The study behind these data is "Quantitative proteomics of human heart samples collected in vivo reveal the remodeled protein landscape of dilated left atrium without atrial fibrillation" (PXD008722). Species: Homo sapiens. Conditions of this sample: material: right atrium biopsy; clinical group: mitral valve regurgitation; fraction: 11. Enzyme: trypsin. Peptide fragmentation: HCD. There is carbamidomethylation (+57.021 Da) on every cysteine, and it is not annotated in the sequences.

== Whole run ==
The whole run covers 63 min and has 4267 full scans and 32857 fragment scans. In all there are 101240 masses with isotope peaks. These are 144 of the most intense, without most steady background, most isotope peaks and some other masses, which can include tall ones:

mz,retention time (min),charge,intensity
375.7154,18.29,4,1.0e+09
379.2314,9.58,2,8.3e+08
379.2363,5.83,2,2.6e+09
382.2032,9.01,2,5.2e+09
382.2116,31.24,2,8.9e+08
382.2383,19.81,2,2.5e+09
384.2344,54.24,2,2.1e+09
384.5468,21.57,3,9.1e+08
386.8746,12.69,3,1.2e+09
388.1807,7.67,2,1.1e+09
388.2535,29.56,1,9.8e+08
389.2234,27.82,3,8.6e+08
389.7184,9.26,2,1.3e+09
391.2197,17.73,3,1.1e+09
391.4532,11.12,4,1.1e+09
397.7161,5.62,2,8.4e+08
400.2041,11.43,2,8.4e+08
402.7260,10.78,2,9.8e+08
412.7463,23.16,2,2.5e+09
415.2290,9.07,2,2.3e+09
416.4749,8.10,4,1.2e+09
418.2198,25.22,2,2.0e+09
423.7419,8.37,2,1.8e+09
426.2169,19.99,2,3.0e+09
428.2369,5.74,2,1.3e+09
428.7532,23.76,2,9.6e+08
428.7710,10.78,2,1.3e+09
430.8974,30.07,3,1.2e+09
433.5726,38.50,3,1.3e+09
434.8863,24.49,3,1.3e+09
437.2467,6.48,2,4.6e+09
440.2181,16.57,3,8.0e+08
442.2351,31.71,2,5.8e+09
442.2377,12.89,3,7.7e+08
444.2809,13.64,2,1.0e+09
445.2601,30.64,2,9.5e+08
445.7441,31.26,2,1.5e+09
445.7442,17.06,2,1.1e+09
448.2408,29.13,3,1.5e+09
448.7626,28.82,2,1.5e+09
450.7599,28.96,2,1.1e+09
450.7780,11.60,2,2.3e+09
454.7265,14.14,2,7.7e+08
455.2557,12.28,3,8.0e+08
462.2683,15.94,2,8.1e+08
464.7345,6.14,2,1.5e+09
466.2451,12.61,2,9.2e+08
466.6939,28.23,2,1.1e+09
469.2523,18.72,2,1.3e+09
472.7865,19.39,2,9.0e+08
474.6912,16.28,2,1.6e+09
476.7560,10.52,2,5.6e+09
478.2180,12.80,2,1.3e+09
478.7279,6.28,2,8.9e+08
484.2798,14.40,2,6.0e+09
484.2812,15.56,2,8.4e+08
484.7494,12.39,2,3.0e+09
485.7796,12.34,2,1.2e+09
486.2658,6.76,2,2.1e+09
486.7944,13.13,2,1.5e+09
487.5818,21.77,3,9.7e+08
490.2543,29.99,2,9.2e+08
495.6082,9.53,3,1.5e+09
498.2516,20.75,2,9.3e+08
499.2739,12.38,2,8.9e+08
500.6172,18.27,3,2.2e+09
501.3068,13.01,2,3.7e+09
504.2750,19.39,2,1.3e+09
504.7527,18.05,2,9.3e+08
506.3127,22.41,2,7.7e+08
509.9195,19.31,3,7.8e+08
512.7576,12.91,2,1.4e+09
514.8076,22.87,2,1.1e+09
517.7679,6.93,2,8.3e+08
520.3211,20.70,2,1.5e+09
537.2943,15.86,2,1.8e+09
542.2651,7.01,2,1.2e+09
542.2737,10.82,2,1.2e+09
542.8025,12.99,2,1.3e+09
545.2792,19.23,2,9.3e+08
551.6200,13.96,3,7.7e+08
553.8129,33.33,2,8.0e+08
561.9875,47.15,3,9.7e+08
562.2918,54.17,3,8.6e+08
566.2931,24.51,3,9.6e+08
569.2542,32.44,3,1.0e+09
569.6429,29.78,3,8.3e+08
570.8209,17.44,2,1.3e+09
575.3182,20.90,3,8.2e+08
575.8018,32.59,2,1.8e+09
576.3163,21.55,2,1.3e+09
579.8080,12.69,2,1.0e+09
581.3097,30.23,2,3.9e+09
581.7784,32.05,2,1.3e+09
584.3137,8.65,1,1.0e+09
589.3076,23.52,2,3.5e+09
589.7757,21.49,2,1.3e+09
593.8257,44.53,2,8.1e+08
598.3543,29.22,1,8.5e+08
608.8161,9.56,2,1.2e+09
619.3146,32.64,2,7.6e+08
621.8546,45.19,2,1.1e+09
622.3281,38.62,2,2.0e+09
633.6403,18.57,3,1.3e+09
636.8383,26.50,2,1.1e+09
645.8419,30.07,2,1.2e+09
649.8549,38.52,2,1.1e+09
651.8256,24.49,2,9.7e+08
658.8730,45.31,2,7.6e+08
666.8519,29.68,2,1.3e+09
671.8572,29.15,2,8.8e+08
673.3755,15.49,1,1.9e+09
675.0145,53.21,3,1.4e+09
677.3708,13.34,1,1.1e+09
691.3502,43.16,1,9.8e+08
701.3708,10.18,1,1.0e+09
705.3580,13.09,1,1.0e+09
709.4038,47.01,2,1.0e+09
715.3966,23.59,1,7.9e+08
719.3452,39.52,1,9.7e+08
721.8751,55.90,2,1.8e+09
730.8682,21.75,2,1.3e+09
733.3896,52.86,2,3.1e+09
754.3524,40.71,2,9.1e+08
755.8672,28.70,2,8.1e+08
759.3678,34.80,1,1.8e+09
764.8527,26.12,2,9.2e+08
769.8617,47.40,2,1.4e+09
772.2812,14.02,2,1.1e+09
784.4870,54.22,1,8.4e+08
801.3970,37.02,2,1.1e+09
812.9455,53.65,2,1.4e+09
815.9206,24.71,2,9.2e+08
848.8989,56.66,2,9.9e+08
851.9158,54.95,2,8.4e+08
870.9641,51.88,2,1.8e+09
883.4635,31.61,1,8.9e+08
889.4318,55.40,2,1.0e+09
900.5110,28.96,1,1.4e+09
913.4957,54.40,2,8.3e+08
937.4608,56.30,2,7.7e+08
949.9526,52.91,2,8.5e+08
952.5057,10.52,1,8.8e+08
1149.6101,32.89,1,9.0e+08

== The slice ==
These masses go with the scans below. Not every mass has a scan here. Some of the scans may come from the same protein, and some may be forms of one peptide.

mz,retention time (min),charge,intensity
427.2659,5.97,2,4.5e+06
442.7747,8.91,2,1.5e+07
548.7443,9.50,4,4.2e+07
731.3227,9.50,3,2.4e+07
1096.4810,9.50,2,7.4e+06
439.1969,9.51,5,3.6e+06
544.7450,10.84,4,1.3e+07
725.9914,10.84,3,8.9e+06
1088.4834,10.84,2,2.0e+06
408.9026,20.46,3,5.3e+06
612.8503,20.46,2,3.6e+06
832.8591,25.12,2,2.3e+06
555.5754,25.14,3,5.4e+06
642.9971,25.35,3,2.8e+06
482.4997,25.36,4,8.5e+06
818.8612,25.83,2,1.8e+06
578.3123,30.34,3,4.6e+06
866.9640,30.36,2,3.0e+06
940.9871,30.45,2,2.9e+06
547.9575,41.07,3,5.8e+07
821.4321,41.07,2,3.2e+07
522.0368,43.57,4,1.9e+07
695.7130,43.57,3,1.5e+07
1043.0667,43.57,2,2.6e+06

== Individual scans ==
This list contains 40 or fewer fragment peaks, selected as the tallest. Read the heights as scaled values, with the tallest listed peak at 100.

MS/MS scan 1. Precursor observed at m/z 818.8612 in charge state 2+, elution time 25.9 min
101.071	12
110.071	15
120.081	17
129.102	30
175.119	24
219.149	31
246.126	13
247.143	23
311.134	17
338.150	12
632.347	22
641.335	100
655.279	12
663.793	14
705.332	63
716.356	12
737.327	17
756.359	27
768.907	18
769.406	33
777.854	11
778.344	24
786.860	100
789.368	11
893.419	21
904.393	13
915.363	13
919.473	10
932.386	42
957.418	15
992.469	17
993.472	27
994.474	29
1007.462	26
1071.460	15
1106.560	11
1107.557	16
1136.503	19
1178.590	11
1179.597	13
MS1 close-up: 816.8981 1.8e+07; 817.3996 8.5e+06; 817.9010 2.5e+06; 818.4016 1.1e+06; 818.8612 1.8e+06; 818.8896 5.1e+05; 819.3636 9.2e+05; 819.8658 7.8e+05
Leading candidate: VFW[+3.9949]ENHDPTQGM[+15.9949]R (very low, 35%)
Fragment annotation: y1 +R 175.119, y6 705.332, y8 +HD 957.418, y9 +N 1071.460, b2 +VF 247.143, b7 932.386, y6-CH4SO 641.335, y7-CH4SO 756.359, y8-CH4SO 893.419, y9-CH4SO 1007.462, y10-CH4SO 1136.503, b7-NH3 915.363, a2 219.149, a7 904.393, prec-CH4SO++ 786.860, imm(Q) 101.071, imm(H) 110.071, imm(F) 120.081

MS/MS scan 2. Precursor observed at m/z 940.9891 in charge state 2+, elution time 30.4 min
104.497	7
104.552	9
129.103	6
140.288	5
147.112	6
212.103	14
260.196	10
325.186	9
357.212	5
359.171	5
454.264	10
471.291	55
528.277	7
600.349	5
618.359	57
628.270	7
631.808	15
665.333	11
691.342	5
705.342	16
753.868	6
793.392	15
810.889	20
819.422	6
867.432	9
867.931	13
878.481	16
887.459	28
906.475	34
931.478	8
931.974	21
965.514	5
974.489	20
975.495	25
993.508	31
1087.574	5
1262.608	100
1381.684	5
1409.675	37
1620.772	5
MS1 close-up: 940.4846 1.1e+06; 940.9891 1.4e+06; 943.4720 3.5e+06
Leading candidate: IEREHQISPGDFPNLK selected as M+1 (very high, 99%)
Fragment annotation: y1 +K 147.112, y2 +L 260.196, y4 +PN 471.291, y5 +F 618.359, y8 +PGD 887.459, y9 +S 974.489, y10 +I 1087.574, y14++ 819.422, b4 528.277, b5 +H 665.333, b6 +Q 793.392, b7 +I 906.475, b8 +S 993.508, b11 +PGD 1262.608, b11++ 631.808, b12 +F 1409.675, b12++ 705.342, b13++ +P 753.868, b14 +N 1620.772, b14++ 810.889, b15++ +L 867.432, y1-H2O 129.103, y3-NH3 357.212, y4-NH3 454.264, b8-H2O 975.495, a7 878.481, a8 965.514, a12 1381.684, prec-H2O++ 931.478, prec-NH3++ 931.974, internal PN 212.103, internal PNL 325.186, internal FPN 359.171, internal PGDFPN 628.270, b15++ iso1 867.931

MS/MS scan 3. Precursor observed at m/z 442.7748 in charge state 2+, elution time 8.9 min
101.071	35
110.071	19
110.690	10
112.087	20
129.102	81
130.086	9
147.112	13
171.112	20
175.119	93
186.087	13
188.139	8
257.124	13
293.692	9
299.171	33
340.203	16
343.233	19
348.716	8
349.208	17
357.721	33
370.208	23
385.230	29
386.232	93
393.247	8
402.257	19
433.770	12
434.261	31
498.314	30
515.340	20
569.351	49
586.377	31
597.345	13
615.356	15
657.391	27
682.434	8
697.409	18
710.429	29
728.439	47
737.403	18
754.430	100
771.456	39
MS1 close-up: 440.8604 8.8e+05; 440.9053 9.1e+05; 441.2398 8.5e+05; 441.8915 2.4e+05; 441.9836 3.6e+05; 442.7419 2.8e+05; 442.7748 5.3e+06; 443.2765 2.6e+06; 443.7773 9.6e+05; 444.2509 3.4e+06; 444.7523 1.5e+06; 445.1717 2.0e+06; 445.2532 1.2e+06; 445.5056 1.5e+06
Leading candidate: IGQAIARR (high, 95%); or LGQAIARR (very low, 5%)
Fragment annotation (best match): y1 +R 175.119, y3 +AR 402.257, y4 +I 515.340, y5 +A 586.377, y5++ 293.692, y6++ +Q 357.721, y7 +G 771.456, y7++ 386.232, b2 +IG 171.112, b3 +Q 299.171, b4 +A 370.208, b7 +IAR 710.429, y3-NH3 385.230, y4-NH3 498.314, y5-NH3 569.351, y6-NH3 697.409, y6-NH3++ 349.208, y7-NH3 754.430, a7 682.434, prec-H2O++ 433.770, prec-NH3++ 434.261, internal GQ 186.087, internal GQA 257.124, imm(Q) 101.071, imm(R-NH3) 112.087

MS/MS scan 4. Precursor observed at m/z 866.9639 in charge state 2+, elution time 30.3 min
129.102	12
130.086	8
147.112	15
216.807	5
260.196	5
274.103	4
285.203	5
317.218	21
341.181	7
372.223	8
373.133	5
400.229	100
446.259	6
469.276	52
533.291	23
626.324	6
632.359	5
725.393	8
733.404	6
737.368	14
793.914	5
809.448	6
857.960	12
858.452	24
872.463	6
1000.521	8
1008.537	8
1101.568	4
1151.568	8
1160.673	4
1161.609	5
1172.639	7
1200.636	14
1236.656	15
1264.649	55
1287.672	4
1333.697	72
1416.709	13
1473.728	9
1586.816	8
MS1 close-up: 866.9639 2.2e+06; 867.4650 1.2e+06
Leading candidate: RKDPEVFQTVSEGLK (very high, 99%)
Fragment annotation: y1 +K 147.112, y2 +L 260.196, y3 +G 317.218, y4 +E 446.259, y5 +S 533.291, y6 +V 632.359, y7 +T 733.404, y9 +FQ 1008.537, y11 +EV 1236.656, y12 +P 1333.697, b2 +RK 285.203, b3 +D 400.229, b5 +PE 626.324, b6 +V 725.393, b7 +F 872.463, b8 +Q 1000.521, b9 +T 1101.568, b10 +V 1200.636, b11 +S 1287.672, b12 +E 1416.709, b13 +G 1473.728, b13++ 737.368, b14 +L 1586.816, b14++ 793.914, y1-H2O 129.102, y1-NH3 130.086, a10 1172.639, prec-H2O++ 857.960, prec-NH3++ 858.452, internal SEG 274.103, internal KDP 341.181

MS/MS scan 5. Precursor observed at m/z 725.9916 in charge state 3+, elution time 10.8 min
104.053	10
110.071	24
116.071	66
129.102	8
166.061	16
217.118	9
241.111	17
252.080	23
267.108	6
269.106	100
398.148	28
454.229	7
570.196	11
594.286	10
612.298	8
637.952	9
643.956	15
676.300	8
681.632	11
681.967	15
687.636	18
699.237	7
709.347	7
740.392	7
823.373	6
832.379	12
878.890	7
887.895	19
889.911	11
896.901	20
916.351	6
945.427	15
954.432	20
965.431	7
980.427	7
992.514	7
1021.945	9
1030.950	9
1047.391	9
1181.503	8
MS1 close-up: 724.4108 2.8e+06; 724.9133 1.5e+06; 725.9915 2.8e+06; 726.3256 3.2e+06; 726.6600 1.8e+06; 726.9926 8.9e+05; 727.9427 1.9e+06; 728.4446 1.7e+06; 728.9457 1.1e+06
Leading candidate: MHEGDEGPGHHHKPGLGEGTP (high, 90%)
Fragment annotation: y1 +P 116.071, y2 +T 217.118, y10 992.514, y18++ 889.911, y19++ +E 954.432, b2 +MH 269.106, b3 +E 398.148, b5 +GD 570.196, b6 +E 699.237, b10 1047.391, b19++ 980.427, b20++ +T 1030.950, y7-H2O 612.298, y8-H2O 709.347, y19-H2O++ 945.427, b17-NH3++ 878.890, b20-H2O++ 1021.945, a2 241.111, internal HE 267.108, internal PGLGE 454.229, imm(M) 104.053, imm(H) 110.071

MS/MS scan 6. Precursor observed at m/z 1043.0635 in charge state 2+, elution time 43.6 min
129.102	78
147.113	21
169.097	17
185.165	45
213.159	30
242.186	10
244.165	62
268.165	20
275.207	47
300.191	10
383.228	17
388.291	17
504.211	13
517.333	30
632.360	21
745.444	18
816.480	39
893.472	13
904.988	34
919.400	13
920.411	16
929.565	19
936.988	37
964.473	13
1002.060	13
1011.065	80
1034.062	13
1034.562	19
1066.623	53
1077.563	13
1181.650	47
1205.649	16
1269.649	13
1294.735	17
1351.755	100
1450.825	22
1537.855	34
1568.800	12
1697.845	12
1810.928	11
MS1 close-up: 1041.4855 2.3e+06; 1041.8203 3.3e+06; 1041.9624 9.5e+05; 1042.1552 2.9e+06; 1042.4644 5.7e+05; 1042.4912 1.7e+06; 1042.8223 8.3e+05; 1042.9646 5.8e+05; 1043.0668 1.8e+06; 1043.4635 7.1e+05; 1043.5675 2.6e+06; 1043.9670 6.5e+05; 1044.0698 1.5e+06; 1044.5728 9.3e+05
Leading candidate: VISTM[+15.9949]SVGIDHLALDEIKK (very high, 99%)
Fragment annotation: y1 +K 147.113, y2 +K 275.207, y3 +I 388.291, y4 +E 517.333, y5 +D 632.360, y6 +L 745.444, y7 +A 816.480, y8 +L 929.565, y9 +H 1066.623, y10 +D 1181.650, y11 +I 1294.735, y12 +G 1351.755, y13 +V 1450.825, y14 +S 1537.855, y16++ +TM[+15.9949] 893.472, y17++ +S 936.988, b2 +VI 213.159, b3 +S 300.191, b12 1269.649, b15 +ALD 1568.800, b16 +E 1697.845, b17 +I 1810.928, y1-H2O 129.102, y17-CH4SO++ 904.988, b4-H2O 383.228, b12-CH4SO 1205.649, a2 185.165, prec-CH4SO++ 1011.065, prec-H2O++ 1034.062, internal IK 242.186, prec-H2O++ iso1 1034.562

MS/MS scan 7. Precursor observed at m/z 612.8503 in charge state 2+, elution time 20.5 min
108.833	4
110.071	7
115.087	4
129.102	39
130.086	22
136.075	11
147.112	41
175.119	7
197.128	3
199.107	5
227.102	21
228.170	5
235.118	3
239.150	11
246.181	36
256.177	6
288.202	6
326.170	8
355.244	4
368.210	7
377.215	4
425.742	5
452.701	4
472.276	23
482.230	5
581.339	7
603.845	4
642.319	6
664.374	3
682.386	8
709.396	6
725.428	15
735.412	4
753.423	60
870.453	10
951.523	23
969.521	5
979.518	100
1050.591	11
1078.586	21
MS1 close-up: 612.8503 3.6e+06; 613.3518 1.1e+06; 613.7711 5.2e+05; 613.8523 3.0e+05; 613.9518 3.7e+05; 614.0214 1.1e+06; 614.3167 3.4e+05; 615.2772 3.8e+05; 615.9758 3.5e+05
Leading candidate: VRVPETAPEVK (very high, 99%)
Fragment annotation: y1 +K 147.112, y2 +V 246.181, y4 +PE 472.276, y8 870.453, y9 +V 969.521, b2 +VR 256.177, b3 +V 355.244, b5 +PE 581.339, b6 +T 682.386, b7 +A 753.423, b7++ 377.215, b8++ +P 425.742, b9 +E 979.518, b10 +V 1078.586, y1-H2O 129.102, y1-NH3 130.086, y2-H2O 228.170, b2-NH3 239.150, b6-H2O 664.374, b7-H2O 735.412, b7-H2O++ 368.210, a7 725.428, a9 951.523, a10 1050.591, prec-H2O++ 603.845, internal VP 197.128, internal PE-CO 199.107, internal PE 227.102, internal VPE 326.170

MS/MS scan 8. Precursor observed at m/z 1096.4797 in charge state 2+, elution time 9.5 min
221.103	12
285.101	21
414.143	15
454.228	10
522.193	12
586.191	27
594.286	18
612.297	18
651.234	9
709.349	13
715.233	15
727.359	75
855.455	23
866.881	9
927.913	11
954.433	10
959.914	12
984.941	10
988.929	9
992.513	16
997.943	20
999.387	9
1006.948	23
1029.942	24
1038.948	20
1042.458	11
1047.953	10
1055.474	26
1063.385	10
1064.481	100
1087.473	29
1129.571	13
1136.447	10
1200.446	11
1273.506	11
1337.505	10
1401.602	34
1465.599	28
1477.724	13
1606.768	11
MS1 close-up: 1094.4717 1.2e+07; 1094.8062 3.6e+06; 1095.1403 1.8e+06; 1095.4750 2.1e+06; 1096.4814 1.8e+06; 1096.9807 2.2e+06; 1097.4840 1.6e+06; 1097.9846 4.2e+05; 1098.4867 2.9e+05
Against scan 5, this peptide measures about 15.99 Da heavier. The peaks in common include scan 5's y10 and y19++. Shifted by that mass: scan 5's b2 to 285.101, b3 to 414.143, b5 to 586.191, b6 to 715.233, b10 to 1063.385.
Leading candidate: M[+15.9949]HEGDEGPGHHHKPGLGEGTP (very high, 99%)
Fragment annotation: y8 727.359, y9 +K 855.455, y10 +H 992.513, y11 +H 1129.571, y15 1477.724, y16 +E 1606.768, y19++ +EGD 954.433, b2 +M[+15.9949]H 285.101, b3 +E 414.143, b5 +GD 586.191, b6 +E 715.233, b10 1063.385, b11 +H 1200.446, b12 +H 1337.505, b13 +K 1465.599, b16++ +PGL 866.881, b18++ +GE 959.914, b20++ +GT 1038.948, y7-H2O 612.297, y8-H2O 709.349, b2-CH4SO 221.103, b5-CH4SO 522.193, b6-CH4SO 651.234, b10-CH4SO 999.387, b11-CH4SO 1136.447, b12-CH4SO 1273.506, b13-CH4SO 1401.602, b20-H2O++ 1029.942, prec-CH4SO++ 1064.481, prec-H2O++ 1087.473, internal PGLGE 454.228

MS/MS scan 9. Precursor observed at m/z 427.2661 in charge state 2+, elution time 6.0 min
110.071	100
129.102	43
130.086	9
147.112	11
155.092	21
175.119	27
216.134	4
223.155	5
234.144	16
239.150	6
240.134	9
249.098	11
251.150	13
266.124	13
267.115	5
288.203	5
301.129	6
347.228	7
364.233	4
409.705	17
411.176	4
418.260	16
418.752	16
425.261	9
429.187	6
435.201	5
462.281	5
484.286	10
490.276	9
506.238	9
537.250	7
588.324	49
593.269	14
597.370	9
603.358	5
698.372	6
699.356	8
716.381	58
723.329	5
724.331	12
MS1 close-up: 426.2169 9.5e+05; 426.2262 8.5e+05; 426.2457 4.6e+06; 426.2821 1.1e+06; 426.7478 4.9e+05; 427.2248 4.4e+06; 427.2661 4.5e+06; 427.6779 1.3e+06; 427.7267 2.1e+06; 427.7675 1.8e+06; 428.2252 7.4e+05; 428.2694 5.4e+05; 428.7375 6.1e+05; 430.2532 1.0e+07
Leading candidate: QKIHISK (very high, 99%)
Fragment annotation: y1 +K 147.112, y2 +S 234.144, y3 +I 347.228, y4 +H 484.286, y5 +I 597.370, y1-H2O 129.102, y1-NH3 130.086, y2-H2O 216.134, b2-H2O 239.150, b2-NH3 240.134, b4-NH3 490.276, b5-NH3 603.358, prec-H2O++ 418.260, prec-NH3++ 418.752, internal IHI 364.233, imm(H) 110.071

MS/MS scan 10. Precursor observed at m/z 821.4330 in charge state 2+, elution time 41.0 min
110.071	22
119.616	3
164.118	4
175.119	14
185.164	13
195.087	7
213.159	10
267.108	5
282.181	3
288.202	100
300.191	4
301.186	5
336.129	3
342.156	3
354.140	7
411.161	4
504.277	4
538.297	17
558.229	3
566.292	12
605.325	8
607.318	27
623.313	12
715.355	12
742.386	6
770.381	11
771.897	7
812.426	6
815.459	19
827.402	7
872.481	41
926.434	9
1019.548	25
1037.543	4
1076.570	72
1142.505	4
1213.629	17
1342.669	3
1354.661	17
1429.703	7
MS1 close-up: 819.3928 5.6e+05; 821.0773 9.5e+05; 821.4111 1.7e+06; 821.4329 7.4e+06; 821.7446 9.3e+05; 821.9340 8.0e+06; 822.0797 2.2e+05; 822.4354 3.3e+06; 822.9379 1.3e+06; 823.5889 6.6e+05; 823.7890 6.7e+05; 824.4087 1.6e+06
Leading candidate: VLSEHGFGPITTDIR (very high, 99%)
Fragment annotation: y1 +R 175.119, y2 +I 288.202, y4 +TD 504.277, y5 +T 605.325, y7 +PI 815.459, y8 +G 872.481, y9 +F 1019.548, y10 +G 1076.570, y11 +H 1213.629, y11++ 607.318, y12 +E 1342.669, y13 +S 1429.703, y13++ 715.355, y14++ +L 771.897, b2 +VL 213.159, b3 +S 300.191, b5 +EH 566.292, b6 +G 623.313, b7 +F 770.381, b8 +G 827.402, b10 +PI 1037.543, b13 +TTD 1354.661, b3-H2O 282.181, a2 185.164, a5 538.297, a7 742.386, prec-H2O++ 812.426, internal HG 195.087, internal EH 267.108, internal SEH-H2O 336.129, internal HGF 342.156, internal SEH 354.140, internal SEHG 411.161, imm(H) 110.071

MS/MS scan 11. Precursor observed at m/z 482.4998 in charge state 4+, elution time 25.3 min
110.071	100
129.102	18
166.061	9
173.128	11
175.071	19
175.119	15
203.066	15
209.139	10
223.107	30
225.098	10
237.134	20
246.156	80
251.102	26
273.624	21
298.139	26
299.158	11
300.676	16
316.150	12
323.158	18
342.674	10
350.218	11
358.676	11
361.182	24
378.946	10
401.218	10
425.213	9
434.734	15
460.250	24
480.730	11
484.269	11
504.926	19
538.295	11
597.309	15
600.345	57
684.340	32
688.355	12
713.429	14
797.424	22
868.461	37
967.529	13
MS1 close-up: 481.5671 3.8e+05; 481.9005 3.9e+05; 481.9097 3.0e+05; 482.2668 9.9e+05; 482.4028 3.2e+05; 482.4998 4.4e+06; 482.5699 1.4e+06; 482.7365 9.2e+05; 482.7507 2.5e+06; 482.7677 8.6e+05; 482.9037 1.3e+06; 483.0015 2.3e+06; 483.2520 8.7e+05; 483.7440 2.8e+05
Leading candidate: DSLVHSSPHVALSHVDAR (very high, 99%)
Fragment annotation: y1 +R 175.119, y2 +A 246.156, y3 +D 361.182, y4 +V 460.250, y5 +H 597.309, y5++ 299.158, y6 +S 684.340, y6++ 342.674, y7 +L 797.424, y8 +A 868.461, y8++ 434.734, y9 +V 967.529, y9++ 484.269, y11+++ +PH 401.218, y13++ +SS 688.355, y14+++ +H 504.926, b2 +DS 203.066, b3 +L 316.150, b9++ 480.730, b3-H2O 298.139, a2 175.071, internal VH-CO 209.139, internal HS 225.098, internal VH 237.134, internal LVH 350.218, imm(H) 110.071

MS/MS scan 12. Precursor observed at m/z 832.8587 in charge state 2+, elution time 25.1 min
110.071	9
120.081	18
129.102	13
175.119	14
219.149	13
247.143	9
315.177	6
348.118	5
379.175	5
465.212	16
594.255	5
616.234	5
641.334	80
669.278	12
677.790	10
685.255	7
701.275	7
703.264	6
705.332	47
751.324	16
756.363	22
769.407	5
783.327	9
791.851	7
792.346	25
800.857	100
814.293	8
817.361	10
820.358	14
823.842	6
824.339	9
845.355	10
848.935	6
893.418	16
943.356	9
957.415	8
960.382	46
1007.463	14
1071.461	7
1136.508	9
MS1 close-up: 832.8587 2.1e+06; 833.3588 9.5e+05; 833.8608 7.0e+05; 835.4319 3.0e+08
Leading candidate: VFW[+31.9898]ENHDPTQGM[+15.9949]R (high, 90%)
Fragment annotation: y1 +R 175.119, y3 +GM[+15.9949] 379.175, y6 +PTQ 705.332, y7 +D 820.358, y8 +H 957.415, y9 +N 1071.461, y12++ +FW[+31.9898]E 783.327, b2 +VF 247.143, b3 +W[+31.9898] 465.212, b4 +E 594.255, b6 +NH 845.355, b7 +D 960.382, y3-CH4SO 315.177, y6-CH4SO 641.334, y7-CH4SO 756.363, y8-CH4SO 893.418, y9-CH4SO 1007.463, y10-CH4SO 1136.508, y11-NH3++ 701.275, y12-CH4SO++ 751.324, b7-NH3 943.356, a2 219.149, a6 817.361, prec-CH4SO++ 800.857, prec-NH3++ 824.339, internal W[+31.9898]E 348.118, imm(H) 110.071, imm(F) 120.081

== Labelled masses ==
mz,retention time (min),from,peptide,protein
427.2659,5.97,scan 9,QKIHISK,RPL10 (or a close relative)
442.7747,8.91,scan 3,IGQAIARR,GRHPR
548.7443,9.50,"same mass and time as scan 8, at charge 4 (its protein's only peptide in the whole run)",M[+15.9949]HEGDEGPGHHHKPGLGEGTP,S100A9 (rests on one peptide)
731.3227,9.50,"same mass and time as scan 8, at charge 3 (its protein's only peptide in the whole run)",M[+15.9949]HEGDEGPGHHHKPGLGEGTP,S100A9 (rests on one peptide)
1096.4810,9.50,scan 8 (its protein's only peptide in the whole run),M[+15.9949]HEGDEGPGHHHKPGLGEGTP,S100A9 (rests on one peptide)
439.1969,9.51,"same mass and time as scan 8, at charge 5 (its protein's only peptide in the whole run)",M[+15.9949]HEGDEGPGHHHKPGLGEGTP,S100A9 (rests on one peptide)
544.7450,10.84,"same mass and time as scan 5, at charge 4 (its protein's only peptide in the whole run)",MHEGDEGPGHHHKPGLGEGTP,S100A9 (rests on one peptide)
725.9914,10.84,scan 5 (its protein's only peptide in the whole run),MHEGDEGPGHHHKPGLGEGTP,S100A9 (rests on one peptide)
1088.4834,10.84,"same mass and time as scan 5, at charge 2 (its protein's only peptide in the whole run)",MHEGDEGPGHHHKPGLGEGTP,S100A9 (rests on one peptide)
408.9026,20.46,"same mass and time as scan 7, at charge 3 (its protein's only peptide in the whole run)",VRVPETAPEVK,UBR3 (rests on one peptide)
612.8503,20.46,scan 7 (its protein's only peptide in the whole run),VRVPETAPEVK,UBR3 (rests on one peptide)
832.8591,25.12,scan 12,VFW[+31.9898]ENHDPTQGM[+15.9949]R,MSRA
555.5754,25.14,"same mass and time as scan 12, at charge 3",VFW[+31.9898]ENHDPTQGM[+15.9949]R,MSRA
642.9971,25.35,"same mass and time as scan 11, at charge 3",DSLVHSSPHVALSHVDAR,PTGFRN
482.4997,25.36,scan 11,DSLVHSSPHVALSHVDAR,PTGFRN
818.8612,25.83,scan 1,VFW[+3.9949]ENHDPTQGM[+15.9949]R (only a guess),"MSRA, if the peptide is right"
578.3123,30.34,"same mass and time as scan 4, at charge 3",RKDPEVFQTVSEGLK,EHD3
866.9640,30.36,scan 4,RKDPEVFQTVSEGLK,EHD3
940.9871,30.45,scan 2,IEREHQISPGDFPNLK selected as M+1,EHD3
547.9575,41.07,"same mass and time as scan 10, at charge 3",VLSEHGFGPITTDIR,MSRA
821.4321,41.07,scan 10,VLSEHGFGPITTDIR,MSRA
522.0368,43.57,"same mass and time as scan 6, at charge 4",VISTM[+15.9949]SVGIDHLALDEIKK,GRHPR
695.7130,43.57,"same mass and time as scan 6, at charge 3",VISTM[+15.9949]SVGIDHLALDEIKK,GRHPR
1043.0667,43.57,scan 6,VISTM[+15.9949]SVGIDHLALDEIKK,GRHPR

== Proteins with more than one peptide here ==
- Scans 2 and 4: 2 peptides of EH domain-containing protein 3 (EHD3, Q9NZN3). These scans cover residues 12-26 and 342-357 of its 535 residues.
- Scans 3 and 6: 2 peptides of Glyoxylate reductase/hydroxypyruvate reductase (GRHPR, Q9UBQ7). These scans cover residues 77-95 and 164-171 of its 328 residues.
- Scans 10 and 12: 2 peptides of Mitochondrial peptide methionine sulfoxide reductase (MSRA, Q9UJ68). These scans cover residues 136-148 and 182-196 of its 235 residues. Scan 1 may belong here too.